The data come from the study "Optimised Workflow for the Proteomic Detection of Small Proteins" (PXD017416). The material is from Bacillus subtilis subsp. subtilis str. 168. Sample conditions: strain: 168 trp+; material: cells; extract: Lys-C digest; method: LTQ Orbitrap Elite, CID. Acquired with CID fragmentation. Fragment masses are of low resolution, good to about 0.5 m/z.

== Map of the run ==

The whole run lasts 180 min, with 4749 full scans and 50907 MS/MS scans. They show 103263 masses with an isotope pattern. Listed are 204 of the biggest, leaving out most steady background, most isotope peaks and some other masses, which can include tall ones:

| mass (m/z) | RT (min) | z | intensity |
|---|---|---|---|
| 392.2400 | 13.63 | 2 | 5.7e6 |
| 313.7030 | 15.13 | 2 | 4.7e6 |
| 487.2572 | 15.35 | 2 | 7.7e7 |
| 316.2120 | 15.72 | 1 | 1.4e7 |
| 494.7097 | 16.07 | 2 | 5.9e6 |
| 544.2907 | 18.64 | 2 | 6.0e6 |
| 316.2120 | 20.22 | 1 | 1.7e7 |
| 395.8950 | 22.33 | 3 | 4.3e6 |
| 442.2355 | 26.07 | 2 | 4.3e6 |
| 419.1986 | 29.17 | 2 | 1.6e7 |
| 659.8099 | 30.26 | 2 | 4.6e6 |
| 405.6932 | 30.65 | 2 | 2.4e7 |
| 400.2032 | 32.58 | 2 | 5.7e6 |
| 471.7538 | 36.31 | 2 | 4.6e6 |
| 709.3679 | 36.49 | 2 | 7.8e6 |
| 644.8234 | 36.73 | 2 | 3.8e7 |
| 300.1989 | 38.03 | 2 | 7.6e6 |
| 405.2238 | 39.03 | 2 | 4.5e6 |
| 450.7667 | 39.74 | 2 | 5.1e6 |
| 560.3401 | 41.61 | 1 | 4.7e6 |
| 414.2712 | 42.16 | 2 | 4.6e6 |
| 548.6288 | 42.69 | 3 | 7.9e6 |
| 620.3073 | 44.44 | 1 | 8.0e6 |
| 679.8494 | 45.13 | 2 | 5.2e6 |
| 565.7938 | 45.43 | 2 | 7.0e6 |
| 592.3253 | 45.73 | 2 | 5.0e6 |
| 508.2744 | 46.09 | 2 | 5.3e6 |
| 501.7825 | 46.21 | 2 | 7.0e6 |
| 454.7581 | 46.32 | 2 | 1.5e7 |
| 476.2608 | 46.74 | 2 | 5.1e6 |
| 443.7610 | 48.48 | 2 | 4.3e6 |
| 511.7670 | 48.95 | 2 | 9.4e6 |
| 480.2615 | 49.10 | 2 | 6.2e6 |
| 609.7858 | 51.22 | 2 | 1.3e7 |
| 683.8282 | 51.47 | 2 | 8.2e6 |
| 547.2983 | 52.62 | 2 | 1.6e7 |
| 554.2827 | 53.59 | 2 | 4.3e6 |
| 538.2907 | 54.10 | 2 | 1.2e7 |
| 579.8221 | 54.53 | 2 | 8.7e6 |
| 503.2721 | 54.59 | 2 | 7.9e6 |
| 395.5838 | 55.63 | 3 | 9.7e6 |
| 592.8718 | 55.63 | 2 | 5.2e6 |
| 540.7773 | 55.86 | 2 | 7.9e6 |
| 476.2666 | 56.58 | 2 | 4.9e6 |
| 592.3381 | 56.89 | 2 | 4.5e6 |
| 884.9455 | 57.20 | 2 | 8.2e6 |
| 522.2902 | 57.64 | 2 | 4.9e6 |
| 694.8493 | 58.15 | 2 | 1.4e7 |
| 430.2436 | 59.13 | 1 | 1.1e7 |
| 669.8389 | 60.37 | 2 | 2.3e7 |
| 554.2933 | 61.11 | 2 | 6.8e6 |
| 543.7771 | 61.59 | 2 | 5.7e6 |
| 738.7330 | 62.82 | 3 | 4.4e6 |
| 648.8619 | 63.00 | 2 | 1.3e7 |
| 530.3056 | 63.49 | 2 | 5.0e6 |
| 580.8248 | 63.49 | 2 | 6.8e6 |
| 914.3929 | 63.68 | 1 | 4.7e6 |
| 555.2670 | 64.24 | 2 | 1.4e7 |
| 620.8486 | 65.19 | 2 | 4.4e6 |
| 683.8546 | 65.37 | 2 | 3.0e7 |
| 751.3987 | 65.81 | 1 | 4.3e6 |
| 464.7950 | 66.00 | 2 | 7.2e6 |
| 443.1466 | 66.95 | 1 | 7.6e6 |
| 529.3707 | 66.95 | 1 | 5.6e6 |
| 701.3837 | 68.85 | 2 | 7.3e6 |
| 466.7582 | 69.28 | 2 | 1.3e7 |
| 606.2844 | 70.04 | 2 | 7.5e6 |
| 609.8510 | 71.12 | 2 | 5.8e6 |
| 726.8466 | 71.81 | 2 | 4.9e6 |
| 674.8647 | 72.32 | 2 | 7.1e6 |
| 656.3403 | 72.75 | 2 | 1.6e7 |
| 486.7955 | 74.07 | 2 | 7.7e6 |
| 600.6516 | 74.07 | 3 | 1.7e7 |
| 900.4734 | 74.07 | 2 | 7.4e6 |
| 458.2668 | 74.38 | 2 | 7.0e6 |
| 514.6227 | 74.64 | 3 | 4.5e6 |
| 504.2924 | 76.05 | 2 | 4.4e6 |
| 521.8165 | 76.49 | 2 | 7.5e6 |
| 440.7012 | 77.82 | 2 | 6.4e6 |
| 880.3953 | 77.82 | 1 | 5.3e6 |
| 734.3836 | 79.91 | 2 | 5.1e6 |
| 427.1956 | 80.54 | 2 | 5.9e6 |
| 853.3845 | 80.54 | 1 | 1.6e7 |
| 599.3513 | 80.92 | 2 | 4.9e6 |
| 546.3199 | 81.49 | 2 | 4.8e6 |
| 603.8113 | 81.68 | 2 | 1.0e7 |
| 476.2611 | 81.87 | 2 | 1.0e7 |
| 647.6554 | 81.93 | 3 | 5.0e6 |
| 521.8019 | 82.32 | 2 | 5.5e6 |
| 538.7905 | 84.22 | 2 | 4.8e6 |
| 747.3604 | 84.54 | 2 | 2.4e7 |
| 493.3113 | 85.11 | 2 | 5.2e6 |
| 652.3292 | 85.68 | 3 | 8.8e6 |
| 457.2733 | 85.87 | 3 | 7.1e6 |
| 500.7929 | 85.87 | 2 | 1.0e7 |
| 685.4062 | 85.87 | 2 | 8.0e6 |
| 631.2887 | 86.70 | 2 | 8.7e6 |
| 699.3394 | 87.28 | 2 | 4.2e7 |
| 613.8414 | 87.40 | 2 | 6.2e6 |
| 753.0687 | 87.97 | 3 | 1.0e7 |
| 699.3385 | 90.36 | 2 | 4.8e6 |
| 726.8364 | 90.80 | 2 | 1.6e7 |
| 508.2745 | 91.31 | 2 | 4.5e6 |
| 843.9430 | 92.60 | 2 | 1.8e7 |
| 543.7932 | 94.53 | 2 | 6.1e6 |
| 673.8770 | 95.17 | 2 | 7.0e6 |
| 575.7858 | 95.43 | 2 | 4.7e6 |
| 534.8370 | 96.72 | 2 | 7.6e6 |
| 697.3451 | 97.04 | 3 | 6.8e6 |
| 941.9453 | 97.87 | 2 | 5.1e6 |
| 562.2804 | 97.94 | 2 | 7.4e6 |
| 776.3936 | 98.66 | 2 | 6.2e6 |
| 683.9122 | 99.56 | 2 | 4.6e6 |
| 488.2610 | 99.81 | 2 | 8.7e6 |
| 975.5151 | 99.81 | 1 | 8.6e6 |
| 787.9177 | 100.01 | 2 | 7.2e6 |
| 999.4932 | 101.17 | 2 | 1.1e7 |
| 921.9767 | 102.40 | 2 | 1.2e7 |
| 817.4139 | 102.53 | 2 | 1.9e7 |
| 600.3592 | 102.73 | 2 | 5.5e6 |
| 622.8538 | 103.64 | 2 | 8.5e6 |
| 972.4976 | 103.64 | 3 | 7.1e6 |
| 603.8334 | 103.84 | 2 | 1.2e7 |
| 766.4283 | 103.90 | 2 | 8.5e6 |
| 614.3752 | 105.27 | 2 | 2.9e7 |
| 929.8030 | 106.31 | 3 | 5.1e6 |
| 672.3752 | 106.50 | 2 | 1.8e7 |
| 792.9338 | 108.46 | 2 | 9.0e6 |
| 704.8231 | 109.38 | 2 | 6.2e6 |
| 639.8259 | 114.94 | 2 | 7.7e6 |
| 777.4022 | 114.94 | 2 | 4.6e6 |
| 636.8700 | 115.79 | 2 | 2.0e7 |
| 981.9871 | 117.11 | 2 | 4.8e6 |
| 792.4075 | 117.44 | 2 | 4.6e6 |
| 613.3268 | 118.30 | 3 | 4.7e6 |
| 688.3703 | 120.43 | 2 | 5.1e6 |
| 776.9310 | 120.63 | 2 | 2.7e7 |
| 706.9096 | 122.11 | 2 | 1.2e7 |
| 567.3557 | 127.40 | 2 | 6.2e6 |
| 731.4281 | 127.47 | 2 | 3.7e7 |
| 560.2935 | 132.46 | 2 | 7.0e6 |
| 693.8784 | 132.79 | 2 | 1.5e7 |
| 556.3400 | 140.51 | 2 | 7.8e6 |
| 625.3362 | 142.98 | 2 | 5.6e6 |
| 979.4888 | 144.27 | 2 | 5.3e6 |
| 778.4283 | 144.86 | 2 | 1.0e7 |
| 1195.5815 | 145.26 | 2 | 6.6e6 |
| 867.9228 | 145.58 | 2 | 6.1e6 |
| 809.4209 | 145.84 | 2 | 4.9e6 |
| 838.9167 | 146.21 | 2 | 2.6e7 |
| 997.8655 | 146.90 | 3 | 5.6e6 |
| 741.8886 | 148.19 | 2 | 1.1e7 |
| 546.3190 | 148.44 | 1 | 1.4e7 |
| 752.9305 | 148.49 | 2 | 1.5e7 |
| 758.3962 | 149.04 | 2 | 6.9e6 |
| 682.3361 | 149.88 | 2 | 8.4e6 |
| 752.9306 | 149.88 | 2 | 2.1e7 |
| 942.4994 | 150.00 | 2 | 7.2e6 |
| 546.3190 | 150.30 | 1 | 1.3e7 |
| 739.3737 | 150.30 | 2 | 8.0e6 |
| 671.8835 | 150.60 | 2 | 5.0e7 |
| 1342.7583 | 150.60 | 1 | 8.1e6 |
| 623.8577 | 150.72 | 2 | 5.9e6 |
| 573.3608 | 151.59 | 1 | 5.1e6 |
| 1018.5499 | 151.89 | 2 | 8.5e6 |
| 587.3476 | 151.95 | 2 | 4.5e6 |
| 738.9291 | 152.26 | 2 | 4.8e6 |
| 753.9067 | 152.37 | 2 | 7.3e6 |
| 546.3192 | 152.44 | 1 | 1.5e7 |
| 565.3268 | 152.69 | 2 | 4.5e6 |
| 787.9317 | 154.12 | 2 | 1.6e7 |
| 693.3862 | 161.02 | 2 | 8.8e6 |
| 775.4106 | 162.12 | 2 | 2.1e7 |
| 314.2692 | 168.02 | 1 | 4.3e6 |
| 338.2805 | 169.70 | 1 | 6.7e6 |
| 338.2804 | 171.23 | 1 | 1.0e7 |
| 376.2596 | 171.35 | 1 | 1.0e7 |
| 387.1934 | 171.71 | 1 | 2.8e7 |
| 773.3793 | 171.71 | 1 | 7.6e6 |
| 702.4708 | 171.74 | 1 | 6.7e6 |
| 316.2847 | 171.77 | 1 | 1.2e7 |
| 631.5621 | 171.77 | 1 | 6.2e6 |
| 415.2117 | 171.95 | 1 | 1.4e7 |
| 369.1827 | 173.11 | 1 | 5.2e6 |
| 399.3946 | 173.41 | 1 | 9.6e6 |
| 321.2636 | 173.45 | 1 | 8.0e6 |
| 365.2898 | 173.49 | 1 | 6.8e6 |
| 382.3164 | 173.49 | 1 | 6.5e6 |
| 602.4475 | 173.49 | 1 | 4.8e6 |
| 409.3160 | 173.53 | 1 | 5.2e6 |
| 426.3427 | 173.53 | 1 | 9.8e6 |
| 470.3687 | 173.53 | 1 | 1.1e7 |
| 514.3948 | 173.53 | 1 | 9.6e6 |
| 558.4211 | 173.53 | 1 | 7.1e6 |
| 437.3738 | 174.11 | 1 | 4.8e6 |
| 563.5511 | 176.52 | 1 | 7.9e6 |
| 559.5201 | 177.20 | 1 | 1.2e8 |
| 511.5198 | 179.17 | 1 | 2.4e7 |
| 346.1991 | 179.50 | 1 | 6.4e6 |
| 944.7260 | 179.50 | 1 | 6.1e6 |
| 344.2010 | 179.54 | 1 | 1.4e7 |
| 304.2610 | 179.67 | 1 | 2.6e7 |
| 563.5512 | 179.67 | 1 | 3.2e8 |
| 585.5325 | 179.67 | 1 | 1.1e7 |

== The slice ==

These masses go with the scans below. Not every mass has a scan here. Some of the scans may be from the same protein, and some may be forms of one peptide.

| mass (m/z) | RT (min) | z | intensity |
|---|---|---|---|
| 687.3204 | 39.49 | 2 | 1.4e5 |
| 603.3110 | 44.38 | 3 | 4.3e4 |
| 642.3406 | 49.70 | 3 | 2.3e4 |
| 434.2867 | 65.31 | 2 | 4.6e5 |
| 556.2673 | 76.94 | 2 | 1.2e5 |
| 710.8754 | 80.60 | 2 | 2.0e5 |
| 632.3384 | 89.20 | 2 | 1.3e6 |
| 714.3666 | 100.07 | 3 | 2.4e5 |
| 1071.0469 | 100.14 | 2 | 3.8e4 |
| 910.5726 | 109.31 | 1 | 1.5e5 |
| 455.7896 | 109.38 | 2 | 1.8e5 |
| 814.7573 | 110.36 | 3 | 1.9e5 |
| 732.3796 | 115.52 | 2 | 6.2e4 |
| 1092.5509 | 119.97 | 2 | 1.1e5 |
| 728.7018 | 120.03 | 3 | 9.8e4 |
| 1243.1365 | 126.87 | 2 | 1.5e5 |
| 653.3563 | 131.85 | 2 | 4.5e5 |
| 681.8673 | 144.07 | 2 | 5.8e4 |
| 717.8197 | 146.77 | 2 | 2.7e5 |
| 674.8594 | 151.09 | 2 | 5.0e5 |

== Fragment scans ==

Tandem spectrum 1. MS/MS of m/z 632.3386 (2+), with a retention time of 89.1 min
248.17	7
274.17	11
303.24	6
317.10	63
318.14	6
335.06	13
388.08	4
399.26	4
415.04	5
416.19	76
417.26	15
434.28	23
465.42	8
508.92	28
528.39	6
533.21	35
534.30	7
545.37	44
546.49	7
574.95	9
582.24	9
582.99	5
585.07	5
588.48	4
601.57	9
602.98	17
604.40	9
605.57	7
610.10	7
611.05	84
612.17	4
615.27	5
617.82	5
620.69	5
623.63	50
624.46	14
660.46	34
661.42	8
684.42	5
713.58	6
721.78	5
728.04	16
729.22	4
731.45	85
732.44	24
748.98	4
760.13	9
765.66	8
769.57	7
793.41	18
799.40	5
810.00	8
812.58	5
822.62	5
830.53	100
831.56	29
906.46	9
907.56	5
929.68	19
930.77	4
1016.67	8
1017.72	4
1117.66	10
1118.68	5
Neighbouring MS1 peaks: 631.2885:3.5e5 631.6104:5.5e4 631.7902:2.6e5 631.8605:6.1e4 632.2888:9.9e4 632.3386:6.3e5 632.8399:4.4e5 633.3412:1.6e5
Likeliest peptide: (carb)-GFSVVADEIRK (probable, 90%)
Protein: Putative sensory transducer protein YfmS (yfmS, O06477)
Peak identities: {"b2": 248.17, "y2": 303.24, "b3-18": 317.10, "b3": 335.06, "y3-17": 399.26, "b4": 434.28, "y8^2": 465.42, "y9^2": 508.92, "y4-17": 528.39, "b5": 533.21, "b5 isotope": 534.30, "y4": 545.37, "y4 isotope": 546.49, "y10^2": 582.24, "b6": 604.40, "parent-18^2": 623.63, "y5": 660.46, "y5 isotope": 661.42, "y6": 731.45, "y6 isotope": 732.44, "y7-18": 812.58, "y7": 830.53, "y7 isotope": 831.56, "y8": 929.68, "y8 isotope": 930.77, "y9": 1016.67, "y9 isotope": 1017.72, "b10": 1117.66, "b10 isotope": 1118.68}

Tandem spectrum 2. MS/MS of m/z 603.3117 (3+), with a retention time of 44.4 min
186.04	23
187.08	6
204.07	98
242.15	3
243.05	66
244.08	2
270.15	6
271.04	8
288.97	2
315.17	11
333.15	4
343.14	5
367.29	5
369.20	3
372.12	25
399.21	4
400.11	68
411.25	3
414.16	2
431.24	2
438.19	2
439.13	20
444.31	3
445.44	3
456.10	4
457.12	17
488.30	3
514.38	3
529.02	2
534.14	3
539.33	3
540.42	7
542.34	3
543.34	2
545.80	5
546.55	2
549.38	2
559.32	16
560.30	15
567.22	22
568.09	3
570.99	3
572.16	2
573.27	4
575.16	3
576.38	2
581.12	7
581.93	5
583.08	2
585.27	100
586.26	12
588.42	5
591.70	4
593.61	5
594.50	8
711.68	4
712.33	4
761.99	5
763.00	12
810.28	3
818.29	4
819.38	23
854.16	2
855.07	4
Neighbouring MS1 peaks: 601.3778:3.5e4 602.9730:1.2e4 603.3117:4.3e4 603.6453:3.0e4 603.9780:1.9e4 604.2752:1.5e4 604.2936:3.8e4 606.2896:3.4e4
Likeliest peptide: no reliable match

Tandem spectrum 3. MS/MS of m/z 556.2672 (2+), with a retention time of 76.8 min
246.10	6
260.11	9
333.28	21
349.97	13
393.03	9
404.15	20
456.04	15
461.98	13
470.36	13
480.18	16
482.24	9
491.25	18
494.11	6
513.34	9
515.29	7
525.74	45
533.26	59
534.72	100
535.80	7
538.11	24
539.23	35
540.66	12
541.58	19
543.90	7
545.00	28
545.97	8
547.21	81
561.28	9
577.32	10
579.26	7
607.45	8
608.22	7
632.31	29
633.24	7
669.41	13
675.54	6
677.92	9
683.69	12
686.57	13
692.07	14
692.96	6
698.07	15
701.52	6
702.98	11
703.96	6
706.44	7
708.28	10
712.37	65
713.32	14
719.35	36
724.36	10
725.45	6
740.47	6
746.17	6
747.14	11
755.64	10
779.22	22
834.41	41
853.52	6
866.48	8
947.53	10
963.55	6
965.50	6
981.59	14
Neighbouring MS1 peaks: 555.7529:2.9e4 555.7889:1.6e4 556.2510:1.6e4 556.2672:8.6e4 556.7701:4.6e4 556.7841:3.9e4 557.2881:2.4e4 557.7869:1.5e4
Likeliest peptide: (carb)-SFDSVEASVK (probable, 85%)
Protein: Putative carbonic anhydrase YtiB (ytiB, O34872)
Peak identities: {"y2": 246.10, "b2-18": 260.11, "y3": 333.28, "b3": 393.03, "y4": 404.15, "b4": 480.18, "y9^2": 491.25, "y5-18": 515.29, "y5": 533.26, "parent-18^2": 547.21, "b5-18": 561.28, "b5": 579.26, "y6": 632.31, "y6 isotope": 633.24, "b6": 708.28, "y7": 719.35, "b7": 779.22, "y8": 834.41, "y9-18": 963.55, "b9": 965.50, "y9": 981.59}

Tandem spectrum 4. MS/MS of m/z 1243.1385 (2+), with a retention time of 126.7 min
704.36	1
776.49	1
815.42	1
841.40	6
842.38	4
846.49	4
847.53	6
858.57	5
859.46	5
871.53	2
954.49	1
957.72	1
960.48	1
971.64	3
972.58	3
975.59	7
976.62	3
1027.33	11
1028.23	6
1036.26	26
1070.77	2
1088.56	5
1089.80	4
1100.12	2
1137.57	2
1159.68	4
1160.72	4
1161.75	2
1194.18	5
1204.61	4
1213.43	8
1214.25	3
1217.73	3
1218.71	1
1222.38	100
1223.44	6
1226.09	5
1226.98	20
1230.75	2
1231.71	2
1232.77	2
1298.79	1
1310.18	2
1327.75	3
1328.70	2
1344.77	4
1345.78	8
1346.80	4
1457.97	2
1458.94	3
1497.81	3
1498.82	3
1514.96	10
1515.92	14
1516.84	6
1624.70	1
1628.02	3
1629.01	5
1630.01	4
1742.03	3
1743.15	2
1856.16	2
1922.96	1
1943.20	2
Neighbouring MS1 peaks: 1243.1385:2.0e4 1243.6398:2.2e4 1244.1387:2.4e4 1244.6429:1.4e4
Likeliest peptide: (carb)-GISDQSNLLGLNAAIEAARAGESGK (unlikely, 30%)
Protein: Putative sensory transducer protein YfmS (yfmS, O06477), if the peptide is right
Peak identities: {"b8-17": 841.40, "b8-17 isotope": 842.38, "y9": 846.49, "b8": 858.57, "y10": 975.59, "y10 isotope": 976.62, "y11": 1088.56, "y12": 1159.68, "y12 isotope": 1160.72, "y14-17": 1327.75, "y14-17 isotope": 1328.70, "y14": 1344.77, "y16-17": 1497.81, "y16-17 isotope": 1498.82, "y16": 1514.96, "y17": 1628.02}

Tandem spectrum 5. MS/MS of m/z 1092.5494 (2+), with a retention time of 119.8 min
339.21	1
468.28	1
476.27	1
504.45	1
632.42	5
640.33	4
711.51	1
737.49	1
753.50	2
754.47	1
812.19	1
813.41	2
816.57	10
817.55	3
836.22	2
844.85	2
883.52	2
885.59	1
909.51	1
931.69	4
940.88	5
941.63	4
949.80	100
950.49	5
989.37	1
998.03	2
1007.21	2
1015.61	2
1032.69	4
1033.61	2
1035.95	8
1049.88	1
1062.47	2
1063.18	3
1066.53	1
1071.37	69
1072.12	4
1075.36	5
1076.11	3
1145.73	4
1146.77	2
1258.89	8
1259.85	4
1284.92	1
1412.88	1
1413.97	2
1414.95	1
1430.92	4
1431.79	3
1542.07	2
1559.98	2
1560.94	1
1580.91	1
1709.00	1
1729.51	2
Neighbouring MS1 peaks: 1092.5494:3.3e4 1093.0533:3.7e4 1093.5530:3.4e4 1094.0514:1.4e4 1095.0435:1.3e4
Likeliest peptide: (carb)-AGDPLQEGDIITDAIRSNQK (probable, 85%)
Protein: Putative sensory transducer protein YfmS (yfmS, O06477)
Peak identities: {"y5": 632.42, "b7-17": 737.49, "y7": 816.57, "y7 isotope": 817.55, "b9-17": 909.51, "y8": 931.69, "y17^2": 949.80, "y18^2": 1007.21, "y9-17": 1015.61, "y9": 1032.69, "y9 isotope": 1033.61, "y19^2": 1035.95, "y10": 1145.73, "y10 isotope": 1146.77, "y11": 1258.89, "y11 isotope": 1259.85, "y13": 1430.92, "y13 isotope": 1431.79, "y14": 1559.98, "y14 isotope": 1560.94, "b16": 1709.00}

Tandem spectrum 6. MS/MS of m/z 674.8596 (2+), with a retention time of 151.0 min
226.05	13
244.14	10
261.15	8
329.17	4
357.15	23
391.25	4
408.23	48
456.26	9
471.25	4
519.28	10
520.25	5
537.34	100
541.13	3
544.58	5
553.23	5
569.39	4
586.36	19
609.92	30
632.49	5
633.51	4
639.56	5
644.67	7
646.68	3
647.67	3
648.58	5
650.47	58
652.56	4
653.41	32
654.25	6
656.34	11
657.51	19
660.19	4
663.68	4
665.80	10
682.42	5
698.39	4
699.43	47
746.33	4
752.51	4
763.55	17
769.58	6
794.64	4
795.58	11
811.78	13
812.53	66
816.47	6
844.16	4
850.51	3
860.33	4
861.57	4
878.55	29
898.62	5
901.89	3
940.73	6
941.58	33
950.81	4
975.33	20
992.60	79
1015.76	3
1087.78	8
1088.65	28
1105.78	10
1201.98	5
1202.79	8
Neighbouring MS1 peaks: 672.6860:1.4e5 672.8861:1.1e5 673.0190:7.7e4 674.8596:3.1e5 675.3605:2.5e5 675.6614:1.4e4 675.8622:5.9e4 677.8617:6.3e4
Likeliest peptide: (carb)-SLLNDILEFNK (probable, 90%)
Protein: Putative carbonic anhydrase YtiB (ytiB, O34872)
Peak identities: {"b2": 244.14, "y2": 261.15, "b3": 357.15, "y3-17": 391.25, "y3": 408.23, "b4": 471.25, "y4-18": 519.28, "y4": 537.34, "b5-17": 569.39, "b5": 586.36, "y10^2": 609.92, "y5-18": 632.49, "y5": 650.47, "parent-18^2": 665.80, "b6-17": 682.42, "b6": 699.43, "y6": 763.55, "b7-18": 794.64, "b7-17": 795.58, "b7": 812.53, "y7-17": 861.57, "y7": 878.55, "b8": 941.58, "y8": 992.60, "b9": 1088.65, "y9": 1105.78, "b10": 1202.79}

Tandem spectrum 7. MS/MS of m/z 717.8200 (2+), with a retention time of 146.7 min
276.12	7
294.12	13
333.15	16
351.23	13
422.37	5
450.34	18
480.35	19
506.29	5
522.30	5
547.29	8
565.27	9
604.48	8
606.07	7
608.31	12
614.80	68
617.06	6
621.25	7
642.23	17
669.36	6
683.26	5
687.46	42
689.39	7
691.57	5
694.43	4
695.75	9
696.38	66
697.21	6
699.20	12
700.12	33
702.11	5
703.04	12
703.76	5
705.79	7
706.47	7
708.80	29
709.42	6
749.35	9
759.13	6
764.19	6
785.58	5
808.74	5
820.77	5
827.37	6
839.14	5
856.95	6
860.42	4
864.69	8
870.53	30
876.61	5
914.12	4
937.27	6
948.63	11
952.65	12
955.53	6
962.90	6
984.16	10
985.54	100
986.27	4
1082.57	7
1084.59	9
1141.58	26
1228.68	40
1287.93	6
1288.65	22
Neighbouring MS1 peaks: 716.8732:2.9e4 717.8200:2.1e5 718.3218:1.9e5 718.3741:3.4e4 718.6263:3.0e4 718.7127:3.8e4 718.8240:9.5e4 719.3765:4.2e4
Likeliest peptide: (carb)-YSGVDFDQWFK (probable, 85%)
Protein: Putative carbonic anhydrase YtiB (ytiB, O34872)
Peak identities: {"b2-18": 276.12, "b2 or y2": 294.12, "b3-18": 333.15, "b3": 351.23, "a4": 422.37, "b4": 450.34, "y3": 480.35, "b5-18": 547.29, "b5": 565.27, "y4": 608.31, "y10^2": 614.80, "b6-18": 694.43, "y5-17": 706.47, "parent-18^2": 708.80, "b7": 827.37, "y6": 870.53, "b8": 955.53, "y7": 985.54, "y8": 1084.59, "y9 or b9": 1141.58, "y10": 1228.68, "b10": 1288.65}

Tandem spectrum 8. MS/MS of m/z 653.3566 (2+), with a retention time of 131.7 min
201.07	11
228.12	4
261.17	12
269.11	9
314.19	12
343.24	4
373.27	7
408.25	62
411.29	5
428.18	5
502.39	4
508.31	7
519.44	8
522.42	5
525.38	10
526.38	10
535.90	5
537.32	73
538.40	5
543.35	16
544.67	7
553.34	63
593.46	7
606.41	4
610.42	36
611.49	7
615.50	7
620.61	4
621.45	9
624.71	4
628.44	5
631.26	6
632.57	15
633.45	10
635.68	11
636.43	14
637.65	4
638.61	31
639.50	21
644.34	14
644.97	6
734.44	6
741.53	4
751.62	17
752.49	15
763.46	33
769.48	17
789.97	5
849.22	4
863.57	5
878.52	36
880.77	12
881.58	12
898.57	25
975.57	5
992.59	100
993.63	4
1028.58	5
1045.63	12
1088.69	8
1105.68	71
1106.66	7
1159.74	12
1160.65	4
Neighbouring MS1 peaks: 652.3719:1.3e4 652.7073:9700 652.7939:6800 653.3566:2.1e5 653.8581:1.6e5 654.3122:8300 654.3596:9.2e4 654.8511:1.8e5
Relative to scan 6, the neutral mass is about 43.01 Da lighter. The peaks in common include that scan's y2, y3, y4, y6, y7, y8 and y9. Shifted by that mass: scan 6's b2 to 201.07, b3 to 314.19, b4 to 428.18, b5 to 543.35, b7 to 769.48.
Likeliest peptide: SLLNDILEFNK (confident, 99%)
Protein: Putative carbonic anhydrase YtiB (ytiB, O34872)
Peak identities: {"b2": 201.07, "y2": 261.17, "b3": 314.19, "y3": 408.25, "b4-17": 411.29, "b4": 428.18, "b5-18": 525.38, "b5-17": 526.38, "y4": 537.32, "y4 isotope": 538.40, "b5": 543.35, "y9^2": 553.34, "a6": 628.44, "parent-18^2": 644.34, "a7": 741.53, "y6": 763.46, "b7": 769.48, "y7": 878.52, "b8": 898.57, "y8-17": 975.57, "y8": 992.59, "y8 isotope": 993.63, "b9-17": 1028.58, "b9": 1045.63, "y9-17": 1088.69, "y9": 1105.68, "y9 isotope": 1106.66, "b10": 1159.74, "b10 isotope": 1160.65}

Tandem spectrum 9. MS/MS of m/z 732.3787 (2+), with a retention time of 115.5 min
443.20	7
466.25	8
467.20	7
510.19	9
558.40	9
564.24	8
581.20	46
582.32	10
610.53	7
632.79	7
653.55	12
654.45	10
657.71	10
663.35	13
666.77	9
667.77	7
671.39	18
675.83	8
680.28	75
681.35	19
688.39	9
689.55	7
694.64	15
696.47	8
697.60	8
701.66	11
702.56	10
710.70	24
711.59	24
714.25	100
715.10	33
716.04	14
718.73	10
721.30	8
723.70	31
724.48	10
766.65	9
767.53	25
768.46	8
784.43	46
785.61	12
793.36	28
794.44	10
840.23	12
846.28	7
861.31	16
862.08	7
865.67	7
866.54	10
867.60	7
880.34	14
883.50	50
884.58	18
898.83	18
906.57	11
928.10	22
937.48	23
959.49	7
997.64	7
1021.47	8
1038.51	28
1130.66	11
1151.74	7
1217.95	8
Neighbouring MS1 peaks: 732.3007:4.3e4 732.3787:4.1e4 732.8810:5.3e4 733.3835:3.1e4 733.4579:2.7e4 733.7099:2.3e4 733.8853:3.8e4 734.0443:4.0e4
Likeliest peptide: (carb)-TGKLDLIVNGYNN (likely, 70%); alternatively TGK(carb)LDLIVNGYNN (unlikely, 15%)
Protein: Putative carbonic anhydrase YtiB (ytiB, O34872)
Peak identities (top candidate): {"b4": 443.20, "y4": 467.20, "b5": 558.40, "y5-17": 564.24, "y5": 581.20, "y5 isotope": 582.32, "b6": 671.39, "y6": 680.28, "y6 isotope": 681.35, "parent-18^2": 723.70, "b7": 784.43, "b7 isotope": 785.61, "y7": 793.36, "y7 isotope": 794.44, "b8-17": 866.54, "b8-17 isotope": 867.60, "b8": 883.50, "b8 isotope": 884.58, "y8": 906.57, "b9": 997.64, "y9": 1021.47}

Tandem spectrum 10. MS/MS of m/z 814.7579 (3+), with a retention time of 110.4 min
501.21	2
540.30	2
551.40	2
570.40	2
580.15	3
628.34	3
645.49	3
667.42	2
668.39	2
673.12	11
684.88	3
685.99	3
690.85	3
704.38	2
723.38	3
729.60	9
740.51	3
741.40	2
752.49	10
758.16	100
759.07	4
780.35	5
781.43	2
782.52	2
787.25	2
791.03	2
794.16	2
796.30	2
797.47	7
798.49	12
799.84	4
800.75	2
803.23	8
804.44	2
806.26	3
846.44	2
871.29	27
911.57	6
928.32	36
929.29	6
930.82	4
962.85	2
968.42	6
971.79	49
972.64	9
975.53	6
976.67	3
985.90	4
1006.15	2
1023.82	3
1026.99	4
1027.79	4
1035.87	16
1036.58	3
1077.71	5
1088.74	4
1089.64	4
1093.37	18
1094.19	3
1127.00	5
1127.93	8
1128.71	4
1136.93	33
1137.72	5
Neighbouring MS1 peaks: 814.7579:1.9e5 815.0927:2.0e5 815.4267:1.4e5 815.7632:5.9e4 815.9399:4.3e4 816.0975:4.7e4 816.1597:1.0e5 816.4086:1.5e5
Likeliest peptide: GISDQSNLLGLNAAIEAARAGESGK (confident, 99%)
Protein: Putative sensory transducer protein YfmS (yfmS, O06477)
Peak identities: {"b5": 501.21, "y14^2": 673.12, "y7": 704.38, "y15^2": 729.60, "y16^2 or y23^3": 758.16, "y9": 846.44, "y18^2": 871.29, "y19^2 or b9": 928.32, "y20^2": 971.79, "y10": 975.53, "y10 isotope": 976.67, "y21^2": 1035.87, "y22^2": 1093.37, "y23-18^2 or y23-17^2": 1127.93, "y23^2": 1136.93}

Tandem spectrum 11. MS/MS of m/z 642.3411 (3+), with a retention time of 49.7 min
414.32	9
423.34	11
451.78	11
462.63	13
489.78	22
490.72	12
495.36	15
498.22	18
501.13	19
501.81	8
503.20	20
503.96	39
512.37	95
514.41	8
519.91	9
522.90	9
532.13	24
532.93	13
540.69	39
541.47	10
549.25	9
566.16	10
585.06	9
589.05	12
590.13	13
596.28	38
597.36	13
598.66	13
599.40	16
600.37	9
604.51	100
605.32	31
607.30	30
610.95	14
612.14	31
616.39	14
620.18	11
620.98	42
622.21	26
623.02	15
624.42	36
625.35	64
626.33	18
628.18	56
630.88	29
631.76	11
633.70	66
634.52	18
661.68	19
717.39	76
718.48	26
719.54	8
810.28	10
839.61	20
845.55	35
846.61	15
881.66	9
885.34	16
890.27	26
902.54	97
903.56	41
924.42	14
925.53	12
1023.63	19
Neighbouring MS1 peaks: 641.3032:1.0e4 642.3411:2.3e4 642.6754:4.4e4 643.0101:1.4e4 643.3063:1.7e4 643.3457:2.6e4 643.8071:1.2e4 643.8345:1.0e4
Likeliest peptide: LATHSK(carb)ENVGQIDQITK (possible, 60%); alternatively (carb)-LATHSKENVGQIDQITK (unlikely, 20%)
Protein: Putative sensory transducer protein YfmS (yfmS, O06477), if the peptide is right
Peak identities (top candidate): {"b4": 423.34, "y8^2": 451.78, "b9^2": 512.37, "b10^2": 540.69, "y5": 604.51, "y5 isotope": 605.32, "b12^2": 661.68, "y6": 717.39, "y6 isotope": 718.48, "b15^2": 839.61, "y7": 845.55, "y7 isotope": 846.61, "b16^2": 890.27, "y8": 902.54, "y8 isotope": 903.56, "b8": 924.42, "b9": 1023.63}

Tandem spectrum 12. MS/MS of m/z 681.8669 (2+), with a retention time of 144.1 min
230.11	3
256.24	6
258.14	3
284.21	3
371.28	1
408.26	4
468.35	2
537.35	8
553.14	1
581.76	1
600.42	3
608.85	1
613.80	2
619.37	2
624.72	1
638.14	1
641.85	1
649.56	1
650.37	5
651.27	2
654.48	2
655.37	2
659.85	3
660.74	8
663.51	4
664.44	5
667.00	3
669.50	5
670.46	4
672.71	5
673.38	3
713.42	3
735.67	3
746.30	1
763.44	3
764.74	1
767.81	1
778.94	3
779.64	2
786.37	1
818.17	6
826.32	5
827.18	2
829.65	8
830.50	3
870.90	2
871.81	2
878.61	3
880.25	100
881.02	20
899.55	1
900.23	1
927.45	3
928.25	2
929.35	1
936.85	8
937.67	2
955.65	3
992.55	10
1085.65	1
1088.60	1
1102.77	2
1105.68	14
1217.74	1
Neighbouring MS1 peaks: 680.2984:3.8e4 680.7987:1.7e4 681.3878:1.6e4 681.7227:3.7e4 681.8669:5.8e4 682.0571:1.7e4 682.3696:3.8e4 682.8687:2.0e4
Compared with scan 8, this peptide measures about 57.02 Da heavier. Recurring here: scan 8's y3, y4, y6, y7, y8 and y9. Shifted by that mass: that scan's b2 to 258.14, b5 to 600.42, b8 to 955.65.
Likeliest peptide: (cam)-SLLNDILEFNK (possible, 55%)
Protein: Putative carbonic anhydrase YtiB (ytiB, O34872), if the peptide is right
Peak identities: {"b2": 258.14, "y3": 408.26, "y4": 537.35, "b5": 600.42, "y5": 650.37, "y5 isotope": 651.27, "b6": 713.42, "y6": 763.44, "y7": 878.61, "b8": 955.65, "y8": 992.55, "y9": 1105.68}

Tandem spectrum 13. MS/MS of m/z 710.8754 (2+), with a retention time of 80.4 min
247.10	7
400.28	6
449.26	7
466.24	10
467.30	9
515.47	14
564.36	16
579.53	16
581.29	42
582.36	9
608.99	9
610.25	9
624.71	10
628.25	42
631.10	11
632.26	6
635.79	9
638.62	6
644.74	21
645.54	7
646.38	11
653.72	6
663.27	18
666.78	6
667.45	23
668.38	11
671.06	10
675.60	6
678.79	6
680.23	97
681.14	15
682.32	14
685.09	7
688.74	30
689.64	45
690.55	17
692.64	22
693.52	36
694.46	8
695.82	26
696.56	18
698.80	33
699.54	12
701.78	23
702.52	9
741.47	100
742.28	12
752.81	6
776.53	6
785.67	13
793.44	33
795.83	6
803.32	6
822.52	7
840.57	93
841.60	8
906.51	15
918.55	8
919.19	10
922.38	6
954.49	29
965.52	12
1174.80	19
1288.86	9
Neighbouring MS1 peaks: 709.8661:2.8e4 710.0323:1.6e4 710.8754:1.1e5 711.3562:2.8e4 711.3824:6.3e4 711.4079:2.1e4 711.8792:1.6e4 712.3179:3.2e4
Likeliest peptide: TGKLDLIVNGYNN (confident, 99%)
Protein: Putative carbonic anhydrase YtiB (ytiB, O34872)
Peak identities: {"y2": 247.10, "b4": 400.28, "y4-18": 449.26, "b5": 515.47, "y5": 581.29, "y5 isotope": 582.36, "b6-18": 610.25, "b6": 628.25, "y6-17": 663.27, "y6": 680.23, "y6 isotope": 681.14, "parent-18^2": 701.78, "b7": 741.47, "b7 isotope": 742.28, "y7-17": 776.53, "y7": 793.44, "b8-18": 822.52, "b8": 840.57, "b8 isotope": 841.60, "y8": 906.51, "b9": 954.49, "b11": 1174.80, "b12": 1288.86}

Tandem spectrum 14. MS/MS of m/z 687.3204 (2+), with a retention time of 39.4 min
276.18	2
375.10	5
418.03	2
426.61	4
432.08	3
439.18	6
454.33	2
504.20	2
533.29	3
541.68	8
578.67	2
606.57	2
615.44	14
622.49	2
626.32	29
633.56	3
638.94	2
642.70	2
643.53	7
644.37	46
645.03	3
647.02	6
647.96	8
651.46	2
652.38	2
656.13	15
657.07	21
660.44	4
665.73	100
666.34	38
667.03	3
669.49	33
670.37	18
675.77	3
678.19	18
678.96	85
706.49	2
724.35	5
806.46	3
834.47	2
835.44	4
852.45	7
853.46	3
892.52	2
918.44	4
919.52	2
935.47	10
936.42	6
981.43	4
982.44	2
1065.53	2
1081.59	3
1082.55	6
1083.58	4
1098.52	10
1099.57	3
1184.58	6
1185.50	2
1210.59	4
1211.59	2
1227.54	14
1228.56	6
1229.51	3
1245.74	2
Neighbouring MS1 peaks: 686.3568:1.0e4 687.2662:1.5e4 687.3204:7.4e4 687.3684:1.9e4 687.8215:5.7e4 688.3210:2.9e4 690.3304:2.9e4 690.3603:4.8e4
Likeliest peptide: (carb)-TFTEQREYEK (probable, 90%)
Protein: Putative carbonic anhydrase YtiB (ytiB, O34872)
Peak identities: {"y2": 276.18, "b3-18": 375.10, "y3": 439.18, "b4-18": 504.20, "y8^2": 541.68, "y9^2": 615.44, "parent-18^2": 678.19, "y5": 724.35, "b6": 806.46, "y6-18": 834.47, "y6-17": 835.44, "y6": 852.45, "y6 isotope": 853.46, "b7-17": 918.44, "b7-17 isotope": 919.52, "b7": 935.47, "b7 isotope": 936.42, "y7": 981.43, "y7 isotope": 982.44, "y8-17": 1065.53, "y8": 1082.55, "y8 isotope": 1083.58, "b8": 1098.52, "b8 isotope": 1099.57, "b9-17": 1210.59, "b9": 1227.54, "b9 isotope": 1228.56}

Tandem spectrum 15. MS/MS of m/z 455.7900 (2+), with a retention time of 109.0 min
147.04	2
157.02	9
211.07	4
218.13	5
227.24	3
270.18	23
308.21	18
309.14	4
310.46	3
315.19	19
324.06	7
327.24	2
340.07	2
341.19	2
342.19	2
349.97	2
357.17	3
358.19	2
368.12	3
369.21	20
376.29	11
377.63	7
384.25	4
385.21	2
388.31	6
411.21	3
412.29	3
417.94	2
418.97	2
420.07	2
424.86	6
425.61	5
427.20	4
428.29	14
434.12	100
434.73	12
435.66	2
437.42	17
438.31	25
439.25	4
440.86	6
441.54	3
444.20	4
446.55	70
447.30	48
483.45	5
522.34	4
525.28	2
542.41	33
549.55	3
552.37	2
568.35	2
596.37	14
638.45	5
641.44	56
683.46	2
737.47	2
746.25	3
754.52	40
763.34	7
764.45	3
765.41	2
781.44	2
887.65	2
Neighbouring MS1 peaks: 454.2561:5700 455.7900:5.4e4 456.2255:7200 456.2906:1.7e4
Likeliest peptide: (carb)-LLVNIPAK (probable, 90%)
Protein: Putative sensory transducer protein YfmS (yfmS, O06477)
Peak identities: {"y1": 147.04, "b1": 157.02, "y2": 218.13, "b2": 270.18, "y3": 315.19, "a3": 341.19, "b3": 369.21, "y4-17": 411.21, "y4": 428.29, "parent-18^2": 446.55, "y5-17": 525.28, "y5": 542.41, "a5": 568.35, "b5": 596.37, "y6": 641.44, "y7-17": 737.47, "y7": 754.52}

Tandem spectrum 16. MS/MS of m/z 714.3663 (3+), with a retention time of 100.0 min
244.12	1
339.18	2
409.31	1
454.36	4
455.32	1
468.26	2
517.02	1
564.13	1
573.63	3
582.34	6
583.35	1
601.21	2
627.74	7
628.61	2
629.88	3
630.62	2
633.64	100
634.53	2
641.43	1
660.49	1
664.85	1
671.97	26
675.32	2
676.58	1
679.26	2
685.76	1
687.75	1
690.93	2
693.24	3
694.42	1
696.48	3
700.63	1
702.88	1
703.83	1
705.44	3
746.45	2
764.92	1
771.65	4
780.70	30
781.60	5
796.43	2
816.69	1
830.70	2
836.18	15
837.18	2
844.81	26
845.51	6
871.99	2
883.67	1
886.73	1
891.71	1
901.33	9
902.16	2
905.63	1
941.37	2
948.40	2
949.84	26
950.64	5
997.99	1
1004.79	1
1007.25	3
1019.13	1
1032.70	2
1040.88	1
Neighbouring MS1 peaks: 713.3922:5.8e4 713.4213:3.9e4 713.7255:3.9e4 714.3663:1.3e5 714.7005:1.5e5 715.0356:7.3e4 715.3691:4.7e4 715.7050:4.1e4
Likeliest peptide: AGDPLQEGDIITDAIRSNQK (confident, 99%)
Protein: Putative sensory transducer protein YfmS (yfmS, O06477)
Peak identities: {"b5": 454.36, "b5 isotope": 455.32, "y10^2": 573.63, "b6": 582.34, "b6 isotope": 583.35, "y16^3": 601.21, "y11^2": 629.88, "y17^3": 633.64, "y18^3": 671.97, "b7-18": 693.24, "b7-18 isotope": 694.42, "y14^2": 780.70, "y15^2": 844.81, "y16^2": 901.33, "y17^2": 949.84, "y18^2": 1007.25}

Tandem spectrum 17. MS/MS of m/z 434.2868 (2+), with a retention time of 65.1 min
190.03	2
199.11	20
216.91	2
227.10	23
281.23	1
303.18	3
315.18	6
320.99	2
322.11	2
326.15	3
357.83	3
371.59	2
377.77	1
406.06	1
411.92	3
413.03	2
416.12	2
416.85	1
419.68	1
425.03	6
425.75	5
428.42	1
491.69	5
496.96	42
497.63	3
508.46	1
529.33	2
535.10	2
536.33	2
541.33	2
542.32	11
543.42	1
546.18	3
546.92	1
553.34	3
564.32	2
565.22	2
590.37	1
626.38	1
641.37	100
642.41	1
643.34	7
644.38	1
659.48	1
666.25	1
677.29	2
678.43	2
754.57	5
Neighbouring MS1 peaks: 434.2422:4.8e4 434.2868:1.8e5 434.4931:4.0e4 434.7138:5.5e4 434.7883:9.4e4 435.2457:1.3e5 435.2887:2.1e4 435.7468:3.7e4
Against scan 15, this peptide measures about 43.01 Da lighter. Shared peaks include that scan's y3, y5, y6 and y7. Moved by the same mass: that scan's b2 to 227.10, b3 to 326.15, b5 to 553.34.
Likeliest peptide: LLVNIPAK (confident, 99%)
Protein: Putative sensory transducer protein YfmS (yfmS, O06477)
Peak identities: {"a2": 199.11, "b2": 227.10, "y3": 315.18, "b3": 326.15, "y5": 542.32, "y5 isotope": 543.42, "b5": 553.34, "y6": 641.37, "y6 isotope": 642.41, "y7": 754.57}

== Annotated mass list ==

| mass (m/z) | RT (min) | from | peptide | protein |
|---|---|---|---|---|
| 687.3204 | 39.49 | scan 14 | (carb)-TFTEQREYEK | ytiB |
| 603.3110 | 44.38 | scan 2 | unknown | - |
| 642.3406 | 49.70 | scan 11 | LATHSK(carb)ENVGQIDQITK (uncertain) | yfmS, if the peptide is right |
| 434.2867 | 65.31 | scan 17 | LLVNIPAK | yfmS |
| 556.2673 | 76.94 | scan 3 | (carb)-SFDSVEASVK | ytiB |
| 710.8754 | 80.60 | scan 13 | TGKLDLIVNGYNN | ytiB |
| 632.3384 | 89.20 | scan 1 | (carb)-GFSVVADEIRK | yfmS |
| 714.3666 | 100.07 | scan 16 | AGDPLQEGDIITDAIRSNQK | yfmS |
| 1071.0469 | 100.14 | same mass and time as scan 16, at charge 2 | AGDPLQEGDIITDAIRSNQK | yfmS |
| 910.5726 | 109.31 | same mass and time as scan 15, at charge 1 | (carb)-LLVNIPAK | yfmS |
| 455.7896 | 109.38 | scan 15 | (carb)-LLVNIPAK | yfmS |
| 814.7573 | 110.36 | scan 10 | GISDQSNLLGLNAAIEAARAGESGK | yfmS |
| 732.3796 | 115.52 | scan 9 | (carb)-TGKLDLIVNGYNN (site uncertain) | ytiB |
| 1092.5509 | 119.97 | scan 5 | (carb)-AGDPLQEGDIITDAIRSNQK | yfmS |
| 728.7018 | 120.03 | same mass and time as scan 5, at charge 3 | (carb)-AGDPLQEGDIITDAIRSNQK | yfmS |
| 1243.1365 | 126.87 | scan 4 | (carb)-GISDQSNLLGLNAAIEAARAGESGK (only a guess) | yfmS, if the peptide is right |
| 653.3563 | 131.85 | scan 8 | SLLNDILEFNK | ytiB |
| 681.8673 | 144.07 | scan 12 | (cam)-SLLNDILEFNK (uncertain) | ytiB, if the peptide is right |
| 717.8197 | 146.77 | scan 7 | (carb)-YSGVDFDQWFK | ytiB |
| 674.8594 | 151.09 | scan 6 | (carb)-SLLNDILEFNK | ytiB |

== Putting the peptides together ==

- Scans 1, 5, 10, 15, 16 and 17: 4 peptides of Putative sensory transducer protein YfmS (yfmS, O06477). These scans cover residues 43-50, 58-77 and 179-214 of its 286 residues. Scans 4 and 11 may belong here too.
- Scans 3, 6, 7, 8, 9, 13 and 14: 5 peptides of Putative carbonic anhydrase YtiB (ytiB, O34872). These scans cover residues 2-22, 128-148 and 175-187 of its 187 residues. Scan 12 may belong here too.